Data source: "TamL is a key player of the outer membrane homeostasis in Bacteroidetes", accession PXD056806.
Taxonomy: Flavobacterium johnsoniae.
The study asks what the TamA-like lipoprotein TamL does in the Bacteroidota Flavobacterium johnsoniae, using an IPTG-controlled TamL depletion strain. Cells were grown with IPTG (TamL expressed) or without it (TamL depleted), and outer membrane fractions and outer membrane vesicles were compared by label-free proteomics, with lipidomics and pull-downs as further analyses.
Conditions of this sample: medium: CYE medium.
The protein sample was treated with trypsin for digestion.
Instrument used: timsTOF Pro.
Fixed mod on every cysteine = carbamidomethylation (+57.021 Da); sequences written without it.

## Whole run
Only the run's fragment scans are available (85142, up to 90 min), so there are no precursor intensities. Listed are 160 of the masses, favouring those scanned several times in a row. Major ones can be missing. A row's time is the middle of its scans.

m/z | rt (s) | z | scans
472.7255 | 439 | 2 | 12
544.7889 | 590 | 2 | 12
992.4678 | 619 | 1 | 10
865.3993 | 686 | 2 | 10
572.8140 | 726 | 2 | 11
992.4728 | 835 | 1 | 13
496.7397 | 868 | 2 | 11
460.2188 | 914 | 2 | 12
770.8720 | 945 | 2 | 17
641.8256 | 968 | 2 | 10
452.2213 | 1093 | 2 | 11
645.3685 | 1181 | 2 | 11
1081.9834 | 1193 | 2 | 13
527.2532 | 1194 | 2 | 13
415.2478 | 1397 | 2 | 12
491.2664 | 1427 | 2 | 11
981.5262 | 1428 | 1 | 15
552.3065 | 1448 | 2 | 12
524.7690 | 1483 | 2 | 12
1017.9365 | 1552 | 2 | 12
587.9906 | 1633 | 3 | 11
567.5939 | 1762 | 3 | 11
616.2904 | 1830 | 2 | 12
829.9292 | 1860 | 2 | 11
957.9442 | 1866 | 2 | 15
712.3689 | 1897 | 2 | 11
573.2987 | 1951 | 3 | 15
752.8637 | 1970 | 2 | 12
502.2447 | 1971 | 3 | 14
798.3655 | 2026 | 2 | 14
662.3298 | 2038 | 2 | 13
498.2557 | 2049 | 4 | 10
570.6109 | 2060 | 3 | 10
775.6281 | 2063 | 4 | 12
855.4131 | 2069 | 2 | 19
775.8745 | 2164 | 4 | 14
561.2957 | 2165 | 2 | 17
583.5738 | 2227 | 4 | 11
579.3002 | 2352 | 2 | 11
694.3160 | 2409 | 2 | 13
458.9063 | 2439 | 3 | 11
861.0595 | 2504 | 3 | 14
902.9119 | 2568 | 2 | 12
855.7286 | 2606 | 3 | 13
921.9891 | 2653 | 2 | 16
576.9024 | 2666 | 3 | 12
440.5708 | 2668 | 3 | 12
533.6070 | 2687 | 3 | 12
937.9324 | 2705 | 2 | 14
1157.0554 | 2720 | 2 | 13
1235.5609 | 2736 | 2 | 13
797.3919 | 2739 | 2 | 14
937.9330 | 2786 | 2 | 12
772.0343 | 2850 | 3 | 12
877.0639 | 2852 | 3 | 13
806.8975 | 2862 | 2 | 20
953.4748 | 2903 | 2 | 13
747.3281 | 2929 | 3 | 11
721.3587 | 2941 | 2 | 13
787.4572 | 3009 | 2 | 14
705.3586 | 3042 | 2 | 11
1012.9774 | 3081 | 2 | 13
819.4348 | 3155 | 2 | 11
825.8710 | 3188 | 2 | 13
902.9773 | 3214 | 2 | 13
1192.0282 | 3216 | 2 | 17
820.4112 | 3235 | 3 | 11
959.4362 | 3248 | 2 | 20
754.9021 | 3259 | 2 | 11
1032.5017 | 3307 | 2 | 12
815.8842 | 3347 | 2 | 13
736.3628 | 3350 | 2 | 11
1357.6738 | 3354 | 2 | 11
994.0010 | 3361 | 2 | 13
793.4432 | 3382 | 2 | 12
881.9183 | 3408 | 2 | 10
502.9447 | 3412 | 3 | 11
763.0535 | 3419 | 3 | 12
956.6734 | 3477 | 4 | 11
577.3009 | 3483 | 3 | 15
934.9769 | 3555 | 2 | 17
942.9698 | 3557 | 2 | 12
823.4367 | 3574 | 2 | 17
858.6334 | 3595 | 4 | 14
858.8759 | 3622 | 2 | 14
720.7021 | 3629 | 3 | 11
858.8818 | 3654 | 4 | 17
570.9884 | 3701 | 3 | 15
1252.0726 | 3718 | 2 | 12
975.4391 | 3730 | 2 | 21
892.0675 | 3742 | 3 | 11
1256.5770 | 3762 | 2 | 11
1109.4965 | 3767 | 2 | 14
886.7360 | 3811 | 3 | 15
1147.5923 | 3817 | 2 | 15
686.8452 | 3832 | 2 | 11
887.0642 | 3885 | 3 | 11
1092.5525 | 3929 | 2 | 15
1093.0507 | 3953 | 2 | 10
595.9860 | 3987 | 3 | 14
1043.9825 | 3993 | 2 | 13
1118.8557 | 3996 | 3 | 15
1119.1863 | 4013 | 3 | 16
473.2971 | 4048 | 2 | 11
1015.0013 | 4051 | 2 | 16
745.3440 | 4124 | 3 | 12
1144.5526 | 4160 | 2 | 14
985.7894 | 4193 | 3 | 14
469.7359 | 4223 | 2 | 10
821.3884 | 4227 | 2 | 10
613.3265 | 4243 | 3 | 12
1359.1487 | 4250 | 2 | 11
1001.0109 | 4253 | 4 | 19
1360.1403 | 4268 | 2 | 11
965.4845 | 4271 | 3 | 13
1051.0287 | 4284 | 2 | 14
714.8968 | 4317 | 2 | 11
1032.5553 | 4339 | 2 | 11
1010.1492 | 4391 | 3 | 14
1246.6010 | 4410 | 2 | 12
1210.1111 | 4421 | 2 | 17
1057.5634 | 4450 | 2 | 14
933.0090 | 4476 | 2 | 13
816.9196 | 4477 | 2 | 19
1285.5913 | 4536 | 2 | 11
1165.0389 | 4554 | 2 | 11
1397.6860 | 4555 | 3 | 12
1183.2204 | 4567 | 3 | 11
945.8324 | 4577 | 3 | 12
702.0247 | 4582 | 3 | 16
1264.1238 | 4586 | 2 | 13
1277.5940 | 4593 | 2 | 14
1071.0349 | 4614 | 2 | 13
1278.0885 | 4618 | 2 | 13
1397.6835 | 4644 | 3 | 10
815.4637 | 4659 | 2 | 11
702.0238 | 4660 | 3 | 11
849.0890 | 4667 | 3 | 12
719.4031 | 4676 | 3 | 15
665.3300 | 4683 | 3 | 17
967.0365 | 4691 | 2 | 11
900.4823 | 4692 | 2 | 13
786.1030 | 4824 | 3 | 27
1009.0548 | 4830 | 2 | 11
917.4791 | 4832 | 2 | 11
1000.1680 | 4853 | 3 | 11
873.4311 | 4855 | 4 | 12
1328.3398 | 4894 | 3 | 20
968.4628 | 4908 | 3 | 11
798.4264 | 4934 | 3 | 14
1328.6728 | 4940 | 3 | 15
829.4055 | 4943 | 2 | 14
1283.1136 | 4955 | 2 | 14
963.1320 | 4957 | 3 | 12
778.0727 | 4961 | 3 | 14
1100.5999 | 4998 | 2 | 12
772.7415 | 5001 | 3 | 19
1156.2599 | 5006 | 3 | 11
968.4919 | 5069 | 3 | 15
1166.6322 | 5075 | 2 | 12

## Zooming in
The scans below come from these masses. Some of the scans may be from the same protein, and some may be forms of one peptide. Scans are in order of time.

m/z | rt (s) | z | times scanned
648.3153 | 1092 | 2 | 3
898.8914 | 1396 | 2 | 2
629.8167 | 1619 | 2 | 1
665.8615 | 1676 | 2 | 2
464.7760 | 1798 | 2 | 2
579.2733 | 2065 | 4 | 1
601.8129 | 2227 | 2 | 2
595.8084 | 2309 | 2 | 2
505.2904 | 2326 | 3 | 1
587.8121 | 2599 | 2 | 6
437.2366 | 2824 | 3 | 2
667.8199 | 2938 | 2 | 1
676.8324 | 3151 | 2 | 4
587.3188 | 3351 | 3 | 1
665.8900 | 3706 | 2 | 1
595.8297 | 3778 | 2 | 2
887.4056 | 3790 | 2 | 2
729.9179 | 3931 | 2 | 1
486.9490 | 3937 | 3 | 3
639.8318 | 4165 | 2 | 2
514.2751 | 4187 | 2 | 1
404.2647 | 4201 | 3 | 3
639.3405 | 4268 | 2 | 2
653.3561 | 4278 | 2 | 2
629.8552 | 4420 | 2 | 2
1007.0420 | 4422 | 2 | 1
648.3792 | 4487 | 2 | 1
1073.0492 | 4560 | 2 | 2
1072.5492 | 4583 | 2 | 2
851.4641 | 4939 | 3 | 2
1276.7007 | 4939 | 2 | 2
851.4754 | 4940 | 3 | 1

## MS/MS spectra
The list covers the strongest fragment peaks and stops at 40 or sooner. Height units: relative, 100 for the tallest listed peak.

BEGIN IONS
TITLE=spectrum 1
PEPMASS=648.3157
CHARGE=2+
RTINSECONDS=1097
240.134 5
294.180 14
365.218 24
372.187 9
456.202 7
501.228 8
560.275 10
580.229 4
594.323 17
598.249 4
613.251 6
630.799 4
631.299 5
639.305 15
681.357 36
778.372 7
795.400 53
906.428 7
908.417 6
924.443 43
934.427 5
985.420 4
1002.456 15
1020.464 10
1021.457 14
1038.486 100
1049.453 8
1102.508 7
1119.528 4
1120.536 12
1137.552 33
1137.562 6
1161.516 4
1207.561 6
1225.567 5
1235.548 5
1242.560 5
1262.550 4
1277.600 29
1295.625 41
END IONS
Putative peptide: ASVNENSTQAFK - 0.99
Source protein: YaiO beta-barrel domain-containing protein (Fjoh_3923, A5FCY8)
Marked peaks: 1038.486 y9; 795.400 y7; 924.443 y8; 1295.625 prec; 681.357 y6; 1137.552 y10; 365.218 y3; 594.323 y5; 639.305 prec-H2O^2; 1002.456 b10; 1021.457 y9-NH3; 294.180 y2; 1120.536 y10-NH3; 1020.464 y9-H2O; 560.275 y10-H2O^2; 372.187 b4; 501.228 b5; 906.428 y8-H2O; 778.372 y7-NH3; 1207.561 y11-NH3; 240.134 b3-H2O; 598.249 b6-NH3; 985.420 b10-NH3

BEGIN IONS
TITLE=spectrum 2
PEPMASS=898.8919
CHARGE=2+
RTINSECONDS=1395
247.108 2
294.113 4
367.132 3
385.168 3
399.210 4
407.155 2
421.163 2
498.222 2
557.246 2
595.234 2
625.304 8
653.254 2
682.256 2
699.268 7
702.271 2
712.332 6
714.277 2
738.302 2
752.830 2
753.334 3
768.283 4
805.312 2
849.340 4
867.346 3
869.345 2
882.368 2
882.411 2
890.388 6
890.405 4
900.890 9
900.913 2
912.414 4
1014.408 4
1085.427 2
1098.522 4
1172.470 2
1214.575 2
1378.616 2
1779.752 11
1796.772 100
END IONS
Putative peptide: EYQYDSVEASPESHR - 0.99
Source protein: ABC transporter related (Fjoh_2622, A5FGL8)
Marked peaks: 1796.772 prec; 625.304 y5; 699.268 b5; 712.332 y6; 890.388 prec-NH3^2; 912.414 y8; 768.283 b6-H2O; 1098.522 y10; 1014.408 b8; 399.210 y3; 385.168 internal-EASP; 867.346 b7-H2O; 753.334 y13^2 iso1; 752.830 y13^2; 1172.470 b10; 407.155 internal-QYD; 1085.427 b9; 421.163 b3

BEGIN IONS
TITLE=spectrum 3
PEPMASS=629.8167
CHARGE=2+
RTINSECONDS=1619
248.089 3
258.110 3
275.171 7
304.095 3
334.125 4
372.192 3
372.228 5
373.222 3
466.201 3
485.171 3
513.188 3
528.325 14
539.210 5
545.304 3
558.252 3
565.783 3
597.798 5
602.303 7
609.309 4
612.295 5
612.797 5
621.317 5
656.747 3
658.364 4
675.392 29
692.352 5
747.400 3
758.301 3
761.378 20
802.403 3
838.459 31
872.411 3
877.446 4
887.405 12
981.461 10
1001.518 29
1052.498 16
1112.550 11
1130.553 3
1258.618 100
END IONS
Putative peptide: GAEYYFRPQK - 0.99
Source protein: YaiO beta-barrel domain-containing protein (Fjoh_3923, A5FCY8)
Marked peaks: 1258.618 prec; 838.459 y6; 675.392 y5; 1001.518 y7; 528.325 y4; 887.405 b7; 1112.550 y8-H2O; 275.171 y2; 372.228 y3; 658.364 y5-NH3; 565.783 y8^2; 258.110 b3; 1130.553 y8

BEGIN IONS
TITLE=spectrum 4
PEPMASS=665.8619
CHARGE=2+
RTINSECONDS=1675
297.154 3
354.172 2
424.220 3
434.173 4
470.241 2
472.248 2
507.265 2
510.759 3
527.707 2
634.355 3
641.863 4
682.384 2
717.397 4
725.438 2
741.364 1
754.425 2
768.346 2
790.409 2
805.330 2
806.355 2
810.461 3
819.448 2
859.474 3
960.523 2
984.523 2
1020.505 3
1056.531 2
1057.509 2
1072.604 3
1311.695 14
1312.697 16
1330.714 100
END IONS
Putative peptide: RDLSPLAGMDKK - 0.90
Source protein: Small ribosomal subunit protein uS3 (rpsC, A5FMZ4)
Marked peaks: 1330.714 prec; 810.461 b8; 859.474 y8; 472.248 b4; 682.384 b6; 1056.531 b10

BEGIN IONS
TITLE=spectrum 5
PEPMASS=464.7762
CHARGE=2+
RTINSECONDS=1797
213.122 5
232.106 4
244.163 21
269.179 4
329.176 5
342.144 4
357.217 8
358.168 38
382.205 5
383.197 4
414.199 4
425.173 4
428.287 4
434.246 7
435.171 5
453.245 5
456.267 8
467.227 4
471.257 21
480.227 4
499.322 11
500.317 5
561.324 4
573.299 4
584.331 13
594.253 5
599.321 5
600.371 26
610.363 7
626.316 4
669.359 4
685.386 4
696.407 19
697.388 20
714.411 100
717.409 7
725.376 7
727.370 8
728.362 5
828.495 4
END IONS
Putative peptide: TLNTAAIPK - 0.99
Source protein: ABC transporter related (Fjoh_2622, A5FGL8)
Marked peaks: 714.411 y7; 358.168 internal-NTAA; 600.371 y6; 244.163 y2; 697.388 y7-NH3; 696.407 y7-H2O; 499.322 y5; 456.267 prec-NH3^2; 329.176 b3; 428.287 y4; 685.386 b7

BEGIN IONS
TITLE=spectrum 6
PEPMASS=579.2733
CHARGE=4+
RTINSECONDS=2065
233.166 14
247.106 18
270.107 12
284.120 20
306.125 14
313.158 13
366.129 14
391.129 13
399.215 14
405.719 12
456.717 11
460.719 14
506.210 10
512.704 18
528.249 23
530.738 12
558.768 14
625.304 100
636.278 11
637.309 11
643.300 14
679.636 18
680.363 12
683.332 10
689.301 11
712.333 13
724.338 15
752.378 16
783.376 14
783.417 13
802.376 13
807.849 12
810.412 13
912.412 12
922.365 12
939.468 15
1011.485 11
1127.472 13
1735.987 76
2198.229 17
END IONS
Relative to scan 2, the neutral mass is about 517.29 Da heavier. Recurring here: scan 2's y3, y5, y6 and y8.
Putative peptide: FIEKEYQYDSVEASPESHR - 0.90
Source protein: ABC transporter related (Fjoh_2622, A5FGL8)
Marked peaks: 625.304 y5; 528.249 y4; 643.300 b10-H2O^2; 366.129 internal-YDS; 233.166 a2; 399.215 y3; 783.376 y7; 810.412 b6; 313.158 y5^2; 712.333 y6; 912.412 y8; 456.717 y8^2; 1011.485 y9

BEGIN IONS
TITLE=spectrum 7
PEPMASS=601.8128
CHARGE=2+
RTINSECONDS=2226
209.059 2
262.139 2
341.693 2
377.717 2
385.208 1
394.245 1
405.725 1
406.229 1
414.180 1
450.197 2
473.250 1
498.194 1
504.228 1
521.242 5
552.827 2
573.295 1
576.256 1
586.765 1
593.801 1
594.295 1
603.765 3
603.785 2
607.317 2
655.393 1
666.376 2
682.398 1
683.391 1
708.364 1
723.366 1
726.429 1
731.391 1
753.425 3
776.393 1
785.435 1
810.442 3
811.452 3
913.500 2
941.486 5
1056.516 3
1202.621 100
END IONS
Compared with scan 4, the neutral mass is about 128.10 Da lighter. The peaks in common include scan 4's b6, b8 and b10.
Putative peptide: RDLSPLAGMDK - 0.99
Source protein: Small ribosomal subunit protein uS3 (rpsC, A5FMZ4)
Marked peaks: 1202.621 prec; 941.486 b9; 521.242 y5; 753.425 b7; 1056.516 b10; 810.442 b8; 262.139 y2; 450.197 y4; 341.693 b6^2; 682.398 b6; 405.725 b8^2

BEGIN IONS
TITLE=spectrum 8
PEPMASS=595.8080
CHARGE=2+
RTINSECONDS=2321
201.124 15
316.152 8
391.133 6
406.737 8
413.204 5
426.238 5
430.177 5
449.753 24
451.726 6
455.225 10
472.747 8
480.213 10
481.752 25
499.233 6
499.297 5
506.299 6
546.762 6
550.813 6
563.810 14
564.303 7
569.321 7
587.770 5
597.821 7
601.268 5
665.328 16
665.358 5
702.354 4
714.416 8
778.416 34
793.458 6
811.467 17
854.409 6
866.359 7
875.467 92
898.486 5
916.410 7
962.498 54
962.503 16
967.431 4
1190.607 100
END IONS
Putative peptide: DLSPLAGM[+15.9949]DKK - 0.99
Source protein: Small ribosomal subunit protein uS3 (rpsC, A5FMZ4)
Marked peaks: 1190.607 prec; 875.467 y8; 962.498 y9; 778.416 y7; 481.752 y9^2; 449.753 y9-CH4SO^2; 811.467 y8-CH4SO; 665.328 y6; 201.124 a2; 563.810 prec-CH4SO^2; 714.416 y7-CH4SO; 472.747 y9-H2O^2; 316.152 b3; 916.410 b9; 601.268 internal-PLAGM[+15.9949]D; 413.204 b4

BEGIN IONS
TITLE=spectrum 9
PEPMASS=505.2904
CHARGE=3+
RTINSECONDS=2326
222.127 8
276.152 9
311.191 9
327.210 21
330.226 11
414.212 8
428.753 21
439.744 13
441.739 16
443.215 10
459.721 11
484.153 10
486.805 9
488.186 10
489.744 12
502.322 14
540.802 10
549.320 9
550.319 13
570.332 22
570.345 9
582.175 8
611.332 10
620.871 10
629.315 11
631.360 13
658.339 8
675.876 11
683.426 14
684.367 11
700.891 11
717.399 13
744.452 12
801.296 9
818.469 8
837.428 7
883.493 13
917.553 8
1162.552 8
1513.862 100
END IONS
Putative peptide: IGRDKEALEIIEK - 0.99
Source protein: YaiO beta-barrel domain-containing protein (Fjoh_3923, A5FCY8)
Marked peaks: 570.332 b5; 327.210 b3; 502.322 y4; 631.360 y5; 883.493 b8; 744.452 y6; 684.367 b12^2; 700.891 y12^2; 675.876 b12-NH3^2; 611.332 b11-NH3^2; 276.152 y2

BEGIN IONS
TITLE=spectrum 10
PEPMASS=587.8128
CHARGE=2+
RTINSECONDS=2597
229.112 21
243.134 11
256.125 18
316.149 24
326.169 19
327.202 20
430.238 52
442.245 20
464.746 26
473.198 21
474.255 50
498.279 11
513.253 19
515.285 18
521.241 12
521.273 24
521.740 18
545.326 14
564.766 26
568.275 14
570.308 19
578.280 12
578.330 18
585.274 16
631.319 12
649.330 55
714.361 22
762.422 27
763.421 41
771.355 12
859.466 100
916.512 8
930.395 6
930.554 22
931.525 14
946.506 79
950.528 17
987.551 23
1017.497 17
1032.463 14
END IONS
Against scan 8, this peptide measures about 15.99 Da lighter. Recurring here: that scan's b3. Moved by the same mass: that scan's y6 to 649.330, y7 to 762.422, y8 to 859.466, y9 to 946.506.
Putative peptide: DLSPLAGMDKK - 0.99
Source protein: Small ribosomal subunit protein uS3 (rpsC, A5FMZ4)
Marked peaks: 859.466 y8; 946.506 y9; 649.330 y6; 430.238 y8^2; 762.422 y7; 464.746 y9-H2O^2; 521.273 y4; 316.149 b3; 631.319 y6-H2O

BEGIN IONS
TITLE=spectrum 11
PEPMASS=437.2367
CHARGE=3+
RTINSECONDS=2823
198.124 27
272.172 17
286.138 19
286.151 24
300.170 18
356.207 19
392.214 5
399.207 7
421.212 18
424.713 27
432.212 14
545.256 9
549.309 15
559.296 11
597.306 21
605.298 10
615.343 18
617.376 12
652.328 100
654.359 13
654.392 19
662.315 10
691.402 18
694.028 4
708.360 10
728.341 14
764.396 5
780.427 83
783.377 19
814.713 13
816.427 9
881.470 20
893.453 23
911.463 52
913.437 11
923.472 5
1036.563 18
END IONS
Putative peptide: VWIMKGEVYGK - 0.90
Source protein: Small ribosomal subunit protein uS3 (rpsC, A5FMZ4)
Marked peaks: 652.328 y6; 780.427 y7; 911.463 y8; 286.151 b2; 893.453 y8-H2O; 597.306 y10-NH3^2; 286.138 internal-GEV; 300.170 internal-WI

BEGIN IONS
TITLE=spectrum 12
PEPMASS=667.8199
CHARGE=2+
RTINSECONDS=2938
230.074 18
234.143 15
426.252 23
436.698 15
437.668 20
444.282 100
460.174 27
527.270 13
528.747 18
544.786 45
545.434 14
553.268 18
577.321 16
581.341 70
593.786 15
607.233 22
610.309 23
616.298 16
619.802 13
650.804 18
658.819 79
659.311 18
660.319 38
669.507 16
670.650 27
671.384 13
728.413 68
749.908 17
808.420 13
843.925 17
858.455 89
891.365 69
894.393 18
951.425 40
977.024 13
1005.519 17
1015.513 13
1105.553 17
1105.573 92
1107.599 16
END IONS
Putative peptide: DNTFEFHPISK - 0.99
Source protein: ABC transporter related (Fjoh_2622, A5FGL8)
Marked peaks: 444.282 y4; 1105.573 y9; 658.819 prec-H2O^2; 581.341 y5; 891.365 b7; 728.413 y6; 460.174 b4-H2O; 610.309 y10^2; 607.233 b5; 437.668 b7-NH3^2; 230.074 b2; 659.311 prec-NH3^2; 234.143 y2

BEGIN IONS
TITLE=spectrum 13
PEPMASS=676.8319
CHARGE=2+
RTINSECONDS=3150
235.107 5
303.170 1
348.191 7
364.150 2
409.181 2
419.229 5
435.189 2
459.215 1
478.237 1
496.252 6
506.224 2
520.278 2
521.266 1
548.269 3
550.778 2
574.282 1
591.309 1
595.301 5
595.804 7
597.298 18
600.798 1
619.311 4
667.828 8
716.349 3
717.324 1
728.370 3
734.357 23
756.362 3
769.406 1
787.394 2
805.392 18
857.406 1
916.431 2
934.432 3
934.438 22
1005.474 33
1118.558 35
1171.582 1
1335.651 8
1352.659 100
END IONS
Putative peptide: YALAEAHTTYGR - 0.99
Source protein: Small ribosomal subunit protein uS3 (rpsC, A5FMZ4)
Marked peaks: 1352.659 prec; 1118.558 y10; 1005.474 y9; 734.357 y6; 934.438 y8; 805.392 y7; 597.298 y5; 667.828 prec-H2O^2; 348.191 b3; 496.252 y4; 235.107 b2; 595.301 y11^2; 419.229 b4; 619.311 b6; 756.362 b7; 716.349 y6-H2O; 728.370 a7; 548.269 b5; 520.278 a5; 916.431 y8-H2O; 550.778 y10-H2O^2; 409.181 internal-AEAH; 478.237 y4-H2O; 591.309 a6; 1171.582 y11-H2O; 717.324 y6-NH3

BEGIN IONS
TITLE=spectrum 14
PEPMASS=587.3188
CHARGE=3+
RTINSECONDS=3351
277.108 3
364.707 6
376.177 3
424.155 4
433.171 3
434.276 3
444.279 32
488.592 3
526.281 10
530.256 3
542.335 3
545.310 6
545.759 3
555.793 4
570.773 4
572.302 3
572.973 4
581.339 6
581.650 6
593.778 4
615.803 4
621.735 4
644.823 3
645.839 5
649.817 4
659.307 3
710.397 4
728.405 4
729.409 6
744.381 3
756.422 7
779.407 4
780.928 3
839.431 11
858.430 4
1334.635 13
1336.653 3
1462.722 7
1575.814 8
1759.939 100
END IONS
Compared with scan 12, this peptide measures about 425.31 Da heavier. Recurring here: that scan's y4, y5 and y6.
Putative peptide: ALIKDNTFEFHPISK - 0.99
Source protein: ABC transporter related (Fjoh_2622, A5FGL8)
Marked peaks: 1759.939 prec; 444.279 y4; 1334.635 y11; 839.431 y7-H2O; 1575.814 y13; 1462.722 y12; 756.422 b7; 364.707 y6^2; 581.339 y5; 779.407 y13-H2O^2; 728.405 y6; 710.397 y6-H2O; 659.307 y11-NH3^2

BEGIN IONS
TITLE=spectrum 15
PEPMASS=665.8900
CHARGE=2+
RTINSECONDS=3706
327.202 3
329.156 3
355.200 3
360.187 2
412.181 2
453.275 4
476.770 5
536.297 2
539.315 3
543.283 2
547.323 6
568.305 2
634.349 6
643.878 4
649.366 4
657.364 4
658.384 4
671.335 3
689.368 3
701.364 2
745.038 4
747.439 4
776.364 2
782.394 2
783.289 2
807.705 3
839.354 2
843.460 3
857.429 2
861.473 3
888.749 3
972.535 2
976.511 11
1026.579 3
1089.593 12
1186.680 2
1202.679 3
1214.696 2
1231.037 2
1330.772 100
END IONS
Putative peptide: KIIDNISWTIK - 0.50; alternatively KILDNISWTIK - 0.50
The sequence fits with Ile and with Leu.
Source protein: ABC transporter related (Fjoh_2622, A5FGL8)
Marked peaks for the first candidate: 1330.772 prec; 1089.593 y9; 976.511 y8; 547.323 y4; 634.349 y5; 476.770 b8-H2O^2; 747.439 y6; 453.275 b4-NH3; 1202.679 y10; 861.473 y7; 536.297 b9^2

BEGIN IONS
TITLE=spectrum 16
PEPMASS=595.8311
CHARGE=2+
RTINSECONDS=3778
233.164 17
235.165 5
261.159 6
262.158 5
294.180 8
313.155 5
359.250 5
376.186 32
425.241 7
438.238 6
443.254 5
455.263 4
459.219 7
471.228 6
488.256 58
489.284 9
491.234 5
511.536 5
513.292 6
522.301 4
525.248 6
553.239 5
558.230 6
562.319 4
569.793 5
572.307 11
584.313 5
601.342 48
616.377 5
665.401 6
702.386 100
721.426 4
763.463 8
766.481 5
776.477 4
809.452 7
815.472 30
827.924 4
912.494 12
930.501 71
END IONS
Putative peptide: FIDLTLGQQR - 0.99
Source protein: ABC transporter related (Fjoh_2622, A5FGL8)
Marked peaks: 702.386 y6; 930.501 y8; 488.256 y4; 601.342 y5; 376.186 b3; 815.472 y7; 233.164 a2; 912.494 y8-H2O; 572.307 b5-H2O; 471.228 y4-NH3; 261.159 b2; 513.292 y9-H2O^2; 584.313 y5-NH3; 522.301 y9^2

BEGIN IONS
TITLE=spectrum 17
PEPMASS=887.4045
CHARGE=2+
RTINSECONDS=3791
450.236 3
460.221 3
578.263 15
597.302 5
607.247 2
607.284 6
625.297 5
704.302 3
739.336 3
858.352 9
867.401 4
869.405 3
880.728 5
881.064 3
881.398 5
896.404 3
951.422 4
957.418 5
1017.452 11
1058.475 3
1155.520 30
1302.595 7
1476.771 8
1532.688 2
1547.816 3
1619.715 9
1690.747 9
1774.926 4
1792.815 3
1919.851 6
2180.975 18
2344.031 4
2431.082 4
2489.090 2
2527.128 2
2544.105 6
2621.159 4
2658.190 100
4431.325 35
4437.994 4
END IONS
Putative peptide: not identified
Seems to contain ions of: LGGSYFNQTASTEFPTVGGHDAMDR (3+, m/z 886.73): 607.247 y5; 625.297 b6; 739.336 b7; 858.352 y8; 867.401 b8; 957.418 y9; 1058.475 y10; 1155.520 y11; 1302.595 y12; 1532.688 y14; 1619.715 y15; 1690.747 y16; 1919.851 y18; 2180.975 y20; 2344.031 y21

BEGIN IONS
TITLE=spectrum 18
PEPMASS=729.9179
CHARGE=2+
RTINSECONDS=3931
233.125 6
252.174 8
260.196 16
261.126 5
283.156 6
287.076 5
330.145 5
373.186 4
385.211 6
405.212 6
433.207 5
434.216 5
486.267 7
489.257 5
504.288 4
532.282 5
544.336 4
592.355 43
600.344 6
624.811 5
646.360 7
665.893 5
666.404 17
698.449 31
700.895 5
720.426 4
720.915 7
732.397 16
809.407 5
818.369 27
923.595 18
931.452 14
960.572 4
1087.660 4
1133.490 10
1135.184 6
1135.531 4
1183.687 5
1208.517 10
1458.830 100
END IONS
Putative peptide: AGFPYPKPLVEIK - 0.99
Source protein: Nucleotidyl transferase (Fjoh_0349, A5FN27)
Marked peaks: 1458.830 prec; 592.355 y10^2; 698.449 y6; 923.595 y8; 260.196 y2; 720.915 prec-H2O^2; 486.267 b9^2; 1183.687 y10; 665.893 y11^2; 373.186 b4

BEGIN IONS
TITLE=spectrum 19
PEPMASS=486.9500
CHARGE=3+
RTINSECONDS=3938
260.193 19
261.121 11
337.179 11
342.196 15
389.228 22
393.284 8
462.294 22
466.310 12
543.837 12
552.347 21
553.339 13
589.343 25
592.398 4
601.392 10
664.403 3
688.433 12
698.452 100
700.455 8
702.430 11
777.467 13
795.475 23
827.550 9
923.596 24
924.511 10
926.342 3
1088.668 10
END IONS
Same neutral mass as scan 18, at another charge and at about the same time. The peaks in common include that scan's y2, y6 and y8.
Putative peptide: AGFPYPKPLVEIK - 0.90
Source protein: Nucleotidyl transferase (Fjoh_0349, A5FN27)
Marked peaks: 698.452 y6; 923.596 y8; 462.294 y8^2; 260.193 y2; 543.837 y9^2; 601.392 y5; 664.403 internal-PKPLVE

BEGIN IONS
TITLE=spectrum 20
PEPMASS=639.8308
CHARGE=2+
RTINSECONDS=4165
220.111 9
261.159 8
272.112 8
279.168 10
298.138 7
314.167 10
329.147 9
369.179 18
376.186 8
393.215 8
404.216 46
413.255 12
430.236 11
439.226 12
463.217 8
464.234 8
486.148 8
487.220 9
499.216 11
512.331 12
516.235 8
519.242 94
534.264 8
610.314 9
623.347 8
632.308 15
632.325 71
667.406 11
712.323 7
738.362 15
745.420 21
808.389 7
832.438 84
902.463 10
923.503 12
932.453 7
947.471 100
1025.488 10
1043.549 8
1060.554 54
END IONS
Putative peptide: AFIDSILN[+0.9840]GEAK - 0.99
Source protein: ABC transporter related (Fjoh_2622, A5FGL8)
Marked peaks: 947.471 y9; 519.242 y5; 832.438 y8; 632.325 y6; 1060.554 y10; 404.216 y4; 745.420 y7; 534.264 b5; 261.159 internal-FI; 463.217 internal-FIDS; 376.186 internal-FID

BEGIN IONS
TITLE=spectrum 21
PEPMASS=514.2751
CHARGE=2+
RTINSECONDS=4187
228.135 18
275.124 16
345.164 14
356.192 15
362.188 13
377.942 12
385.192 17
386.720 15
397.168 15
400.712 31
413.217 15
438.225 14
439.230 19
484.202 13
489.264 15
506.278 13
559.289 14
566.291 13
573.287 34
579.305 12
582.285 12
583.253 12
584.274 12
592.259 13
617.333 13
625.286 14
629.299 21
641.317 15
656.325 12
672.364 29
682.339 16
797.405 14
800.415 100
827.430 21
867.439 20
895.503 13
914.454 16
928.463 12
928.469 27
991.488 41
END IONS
Putative peptide: not identified

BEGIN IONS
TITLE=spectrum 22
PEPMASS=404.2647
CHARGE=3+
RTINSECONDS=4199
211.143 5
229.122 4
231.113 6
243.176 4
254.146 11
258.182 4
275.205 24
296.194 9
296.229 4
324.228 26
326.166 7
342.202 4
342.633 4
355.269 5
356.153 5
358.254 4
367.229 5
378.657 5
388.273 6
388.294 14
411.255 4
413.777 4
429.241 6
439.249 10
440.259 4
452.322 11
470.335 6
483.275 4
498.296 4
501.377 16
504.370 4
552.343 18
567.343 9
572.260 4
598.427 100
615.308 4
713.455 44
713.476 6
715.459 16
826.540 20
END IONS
Putative peptide: ALSLIDPLLKK - 0.99
Source protein: YaiO beta-barrel domain-containing protein (Fjoh_3923, A5FCY8)
Marked peaks: 598.427 y5; 713.455 y6; 324.228 internal-PLL; 275.205 y2; 826.540 y7; 501.377 y4; 388.294 y3; 254.146 b3-H2O; 452.322 internal-PLLK; 367.229 b4-H2O; 355.269 internal-LLK; 211.143 internal-PL; 413.777 y7^2; 342.202 internal-LID; 258.182 y2-NH3

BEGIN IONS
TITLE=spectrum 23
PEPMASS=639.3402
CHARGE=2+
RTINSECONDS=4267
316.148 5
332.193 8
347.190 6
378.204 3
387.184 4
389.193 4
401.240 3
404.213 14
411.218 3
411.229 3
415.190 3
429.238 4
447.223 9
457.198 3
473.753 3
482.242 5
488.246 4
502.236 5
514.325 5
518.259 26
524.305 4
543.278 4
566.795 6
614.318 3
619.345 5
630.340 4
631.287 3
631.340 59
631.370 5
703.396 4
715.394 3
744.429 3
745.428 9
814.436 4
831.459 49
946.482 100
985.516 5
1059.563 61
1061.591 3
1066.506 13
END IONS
Against scan 20, this peptide measures about 0.98 Da lighter. Recurring here: that scan's y4. Moved by the same mass: scan 20's y5 to 518.259, y6 to 631.340, y7 to 744.429, y8 to 831.459, y9 to 946.482.
Putative peptide: AFIDSILNGEAK - 0.99
Source protein: ABC transporter related (Fjoh_2622, A5FGL8)
Marked peaks: 946.482 y9; 1059.563 y10; 631.340 y6; 831.459 y8; 518.259 y5; 404.213 y4; 447.223 b4; 332.193 b3; 347.190 y3; 316.148 internal-IDS; 387.184 y4-NH3; 630.340 prec-H2O^2; 814.436 y8-NH3; 744.429 y7; 614.318 y6-NH3; 473.753 y9^2

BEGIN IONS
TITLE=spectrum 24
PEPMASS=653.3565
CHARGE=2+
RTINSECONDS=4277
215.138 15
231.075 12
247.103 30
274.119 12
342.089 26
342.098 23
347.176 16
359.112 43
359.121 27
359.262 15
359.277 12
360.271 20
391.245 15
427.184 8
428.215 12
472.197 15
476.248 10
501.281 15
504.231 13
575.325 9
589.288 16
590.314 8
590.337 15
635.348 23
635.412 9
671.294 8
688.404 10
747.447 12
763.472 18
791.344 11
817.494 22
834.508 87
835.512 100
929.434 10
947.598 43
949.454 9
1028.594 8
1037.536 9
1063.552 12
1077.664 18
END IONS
Putative peptide: DNEIAQYILVK - 0.99
Source protein: Cytochrome P450 (SAMN05444388_101272, A0A1M5G6D7)
Marked peaks: 834.508 y7; 947.598 y8; 359.121 b3; 342.089 b3-NH3; 817.494 y7-NH3; 763.472 y6; 472.197 b4; 359.262 y3; 428.215 internal-NEIA; 476.248 internal-IAQY; 929.434 b8-H2O; 635.412 y5; 671.294 b6

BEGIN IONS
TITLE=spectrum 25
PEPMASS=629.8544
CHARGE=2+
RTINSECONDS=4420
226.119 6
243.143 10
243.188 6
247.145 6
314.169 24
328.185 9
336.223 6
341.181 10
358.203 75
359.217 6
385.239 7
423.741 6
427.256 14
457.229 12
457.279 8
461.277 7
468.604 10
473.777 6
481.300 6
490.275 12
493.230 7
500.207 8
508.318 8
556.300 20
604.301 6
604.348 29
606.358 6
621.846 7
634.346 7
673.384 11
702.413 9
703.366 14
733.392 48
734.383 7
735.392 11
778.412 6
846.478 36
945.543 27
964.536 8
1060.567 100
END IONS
Putative peptide: VVDVLEFVPNK - 0.99
Source protein: ABC transporter related (Fjoh_2622, A5FGL8)
Marked peaks: 1060.567 y9; 733.392 y6; 846.478 y7; 604.348 y5; 945.543 y8; 314.169 b3; 427.256 internal-VDVL; 457.229 internal-DVLE; 341.181 y3-NH3; 328.185 internal-DVL; 457.279 y4; 508.318 b5-H2O; 247.145 internal-FV; 423.741 y7^2

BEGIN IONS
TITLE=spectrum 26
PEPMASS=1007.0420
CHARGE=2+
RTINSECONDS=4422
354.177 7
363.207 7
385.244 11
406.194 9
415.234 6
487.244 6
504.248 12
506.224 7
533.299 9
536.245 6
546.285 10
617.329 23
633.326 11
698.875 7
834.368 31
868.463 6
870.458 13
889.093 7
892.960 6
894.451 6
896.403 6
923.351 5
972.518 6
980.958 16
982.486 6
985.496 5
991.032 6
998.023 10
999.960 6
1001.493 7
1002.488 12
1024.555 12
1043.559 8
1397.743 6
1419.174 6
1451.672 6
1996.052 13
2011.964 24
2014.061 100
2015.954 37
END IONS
Putative peptide: IISAMTPTNLTPNIIEER - 0.60
Source protein: ATP-dependent Clp protease proteolytic subunit (clpP, A0A1M6RHV8), if the peptide is right
Marked peaks: 617.329 b6; 870.458 y7; 1024.555 b10-H2O; 385.244 b4; 998.023 prec-H2O^2; 546.285 y4; 698.875 y12^2

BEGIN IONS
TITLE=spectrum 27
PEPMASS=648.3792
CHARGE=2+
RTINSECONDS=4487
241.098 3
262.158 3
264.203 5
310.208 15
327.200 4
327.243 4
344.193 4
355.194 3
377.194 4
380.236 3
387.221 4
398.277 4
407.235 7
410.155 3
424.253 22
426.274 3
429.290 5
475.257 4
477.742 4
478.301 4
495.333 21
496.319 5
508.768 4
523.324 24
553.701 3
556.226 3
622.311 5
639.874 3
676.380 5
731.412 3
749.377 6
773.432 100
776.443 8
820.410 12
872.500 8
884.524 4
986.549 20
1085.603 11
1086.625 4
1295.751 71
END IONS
Putative peptide: INVPVAIFHGTK - 0.85
Source protein: Alpha/beta hydrolase (BKM63_21320, A0A1J7CJX4)
Marked peaks: 773.432 y7; 1295.751 prec; 523.324 b5; 424.253 b4; 872.500 y8; 407.235 b4-NH3; 327.200 b3; 387.221 y7^2; 639.874 prec-NH3^2

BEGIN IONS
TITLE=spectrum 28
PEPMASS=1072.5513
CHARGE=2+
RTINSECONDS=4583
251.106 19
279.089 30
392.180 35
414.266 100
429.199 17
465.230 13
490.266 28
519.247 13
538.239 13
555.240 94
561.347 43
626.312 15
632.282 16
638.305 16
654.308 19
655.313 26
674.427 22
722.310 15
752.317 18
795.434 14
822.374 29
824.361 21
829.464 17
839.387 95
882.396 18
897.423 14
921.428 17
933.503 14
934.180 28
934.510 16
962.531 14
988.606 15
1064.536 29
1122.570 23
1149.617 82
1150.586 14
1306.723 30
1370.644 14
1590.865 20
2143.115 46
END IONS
Putative peptide: DYLYVNAGVSTGETIFPVAK - 0.90
Source protein: YaiO beta-barrel domain-containing protein (Fjoh_3923, A5FCY8)
Marked peaks: 414.266 y4; 839.387 b7; 555.240 b4; 1149.617 y11; 561.347 y5; 392.180 b3; 822.374 b7-NH3; 490.266 internal-LYVN; 674.427 y6; 251.106 a2; 654.308 b5; 795.434 y16^2; 933.503 y18^2

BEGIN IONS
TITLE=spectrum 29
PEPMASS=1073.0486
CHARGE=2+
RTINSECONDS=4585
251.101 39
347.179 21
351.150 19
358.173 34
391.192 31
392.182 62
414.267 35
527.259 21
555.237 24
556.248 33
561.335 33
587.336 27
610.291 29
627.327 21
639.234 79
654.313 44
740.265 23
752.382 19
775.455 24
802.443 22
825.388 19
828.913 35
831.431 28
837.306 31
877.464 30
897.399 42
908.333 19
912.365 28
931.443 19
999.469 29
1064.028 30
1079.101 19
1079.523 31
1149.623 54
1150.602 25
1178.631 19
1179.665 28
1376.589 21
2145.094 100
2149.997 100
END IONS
Putative peptide: DYLYVNAGVSTGETIFPVAK with an M+1 precursor - 0.35; alternatively DYLYVN[+0.9840]AGVSTGETIFPVAK - 0.35
Deamidation and a 13C precursor both add about 1 Da.
Source protein: YaiO beta-barrel domain-containing protein (Fjoh_3923, A5FCY8), if the peptide is right
Marked peaks for the first candidate: 392.182 b3; 1149.623 y11; 654.313 b5; 251.101 a2; 414.267 y4; 561.335 y5; 1064.028 prec-NH3^2; 555.237 b4

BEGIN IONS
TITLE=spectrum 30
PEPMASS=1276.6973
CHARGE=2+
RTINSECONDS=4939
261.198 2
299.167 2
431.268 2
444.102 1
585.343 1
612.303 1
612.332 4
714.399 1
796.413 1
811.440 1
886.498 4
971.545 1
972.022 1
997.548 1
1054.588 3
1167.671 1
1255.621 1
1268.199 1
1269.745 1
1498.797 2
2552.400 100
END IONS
Putative peptide: IEQGLAPTSVFELLPAPTGSIGNIK - 0.60
Source protein: ABC transporter related (Fjoh_2622, A5FGL8), if the peptide is right
Marked peaks: 2552.400 prec; 886.498 y9; 612.332 b6; 1054.588 y11; 1498.797 b14; 1255.621 b12-NH3; 1268.199 prec-NH3^2; 1167.671 y12; 997.548 y20-H2O^2

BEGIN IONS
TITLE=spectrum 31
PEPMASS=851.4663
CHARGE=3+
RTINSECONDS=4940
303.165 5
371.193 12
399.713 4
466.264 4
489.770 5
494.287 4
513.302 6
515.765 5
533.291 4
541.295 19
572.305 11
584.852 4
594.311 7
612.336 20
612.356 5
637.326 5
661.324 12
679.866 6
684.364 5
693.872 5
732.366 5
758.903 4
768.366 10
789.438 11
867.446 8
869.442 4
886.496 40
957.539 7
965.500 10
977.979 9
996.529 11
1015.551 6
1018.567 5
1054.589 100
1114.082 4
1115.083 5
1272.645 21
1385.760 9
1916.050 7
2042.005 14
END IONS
Putative peptide: IEQGLAPTSVFELLPAPTGSIGNIK - 0.90
Source protein: ABC transporter related (Fjoh_2622, A5FGL8)
Marked peaks: 1054.589 y11; 886.496 y9; 1272.645 b12; 612.336 b6; 541.295 b5; 371.193 b3; 996.529 b10; 789.438 y8; 957.539 y10; 513.302 a5

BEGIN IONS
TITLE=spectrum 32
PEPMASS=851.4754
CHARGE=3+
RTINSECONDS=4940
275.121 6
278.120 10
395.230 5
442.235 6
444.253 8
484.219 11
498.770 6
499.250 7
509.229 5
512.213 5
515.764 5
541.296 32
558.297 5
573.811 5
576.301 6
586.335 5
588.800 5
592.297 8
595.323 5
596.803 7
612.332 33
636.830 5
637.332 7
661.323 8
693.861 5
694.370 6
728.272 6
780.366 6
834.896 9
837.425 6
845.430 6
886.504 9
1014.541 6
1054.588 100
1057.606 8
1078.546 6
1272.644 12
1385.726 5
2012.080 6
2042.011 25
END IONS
The same precursor as scan 31 and at about the same time. Shared peaks include that scan's b5, b6, b12, y9 and y11.
Putative peptide: IEQGLAPTSVFELLPAPTGSIGNIK - 0.90
Source protein: ABC transporter related (Fjoh_2622, A5FGL8)
Marked peaks: 1054.588 y11; 612.332 b6; 541.296 b5; 1272.644 b12; 886.504 y9; 2012.080 y20; 1385.726 b13; 395.230 y8^2

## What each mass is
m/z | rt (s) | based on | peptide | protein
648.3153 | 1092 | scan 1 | ASVNENSTQAFK | YaiO beta-barrel domain-containing protein (A5FCY8)
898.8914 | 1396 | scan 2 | EYQYDSVEASPESHR | ABC transporter related (A5FGL8)
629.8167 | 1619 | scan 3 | GAEYYFRPQK | YaiO beta-barrel domain-containing protein (A5FCY8)
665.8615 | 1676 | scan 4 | RDLSPLAGMDKK | rpsC
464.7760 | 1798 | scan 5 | TLNTAAIPK | ABC transporter related (A5FGL8)
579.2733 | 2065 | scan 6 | FIEKEYQYDSVEASPESHR | ABC transporter related (A5FGL8)
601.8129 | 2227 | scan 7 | RDLSPLAGMDK | rpsC
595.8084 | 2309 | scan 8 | DLSPLAGM[+15.9949]DKK | rpsC
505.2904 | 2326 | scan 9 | IGRDKEALEIIEK | YaiO beta-barrel domain-containing protein (A5FCY8)
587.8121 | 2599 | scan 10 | DLSPLAGMDKK | rpsC
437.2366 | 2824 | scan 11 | VWIMKGEVYGK | rpsC
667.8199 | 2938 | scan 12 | DNTFEFHPISK | ABC transporter related (A5FGL8)
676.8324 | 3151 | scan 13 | YALAEAHTTYGR | rpsC
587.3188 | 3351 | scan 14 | ALIKDNTFEFHPISK | ABC transporter related (A5FGL8)
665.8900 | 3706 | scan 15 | KIIDNISWTIK (I or L uncertain) | ABC transporter related (A5FGL8)
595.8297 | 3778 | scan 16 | FIDLTLGQQR | ABC transporter related (A5FGL8)
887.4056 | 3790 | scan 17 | not assigned | -
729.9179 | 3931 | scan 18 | AGFPYPKPLVEIK | Nucleotidyl transferase (A5FN27)
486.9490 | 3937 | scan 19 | AGFPYPKPLVEIK | Nucleotidyl transferase (A5FN27)
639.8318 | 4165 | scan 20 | AFIDSILN[+0.9840]GEAK | ABC transporter related (A5FGL8)
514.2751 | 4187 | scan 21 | not assigned | -
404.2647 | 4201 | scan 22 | ALSLIDPLLKK | YaiO beta-barrel domain-containing protein (A5FCY8)
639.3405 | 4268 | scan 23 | AFIDSILNGEAK | ABC transporter related (A5FGL8)
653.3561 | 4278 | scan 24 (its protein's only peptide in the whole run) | DNEIAQYILVK | Cytochrome P450 (A0A1M5G6D7) (rests on one peptide)
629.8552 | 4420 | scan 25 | VVDVLEFVPNK | ABC transporter related (A5FGL8)
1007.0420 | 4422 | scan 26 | IISAMTPTNLTPNIIEER (uncertain) | clpP, if the peptide is right
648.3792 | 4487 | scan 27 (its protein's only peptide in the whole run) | INVPVAIFHGTK | Alpha/beta hydrolase (A0A1J7CJX4) (rests on one peptide)
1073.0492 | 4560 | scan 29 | DYLYVNAGVSTGETIFPVAK with an M+1 precursor (only a guess) | YaiO beta-barrel domain-containing protein (A5FCY8), if the peptide is right
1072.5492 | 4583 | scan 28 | DYLYVNAGVSTGETIFPVAK | YaiO beta-barrel domain-containing protein (A5FCY8)
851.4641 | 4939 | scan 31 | IEQGLAPTSVFELLPAPTGSIGNIK | ABC transporter related (A5FGL8)
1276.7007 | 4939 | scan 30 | IEQGLAPTSVFELLPAPTGSIGNIK (uncertain) | ABC transporter related (A5FGL8), if the peptide is right
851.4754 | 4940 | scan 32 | IEQGLAPTSVFELLPAPTGSIGNIK | ABC transporter related (A5FGL8)

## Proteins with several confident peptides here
- Scans 1, 3, 9, 22 and 28: 5 peptides of YaiO beta-barrel domain-containing protein (Fjoh_3923, A5FCY8). These scans cover residues 43-53, 139-163, 239-258 and 260-269 of its 404 residues. Scan 29 may belong here too.
- Scans 2, 5, 6, 12, 14, 15, 16, 20, 23, 25, 31 and 32: 10 peptides of ABC transporter related (Fjoh_2622, A5FGL8). These scans cover residues 16-27, 49-67, 130-155, 162-170, 196-206, 320-329 and 383-407 of its 413 residues. Scan 30 may belong here too.
- Scans 4, 7, 8, 10, 11 and 13: 5 peptides of Small ribosomal subunit protein uS3 (rpsC, A5FMZ4). These scans cover residues 183-194 and 199-221 of its 252 residues.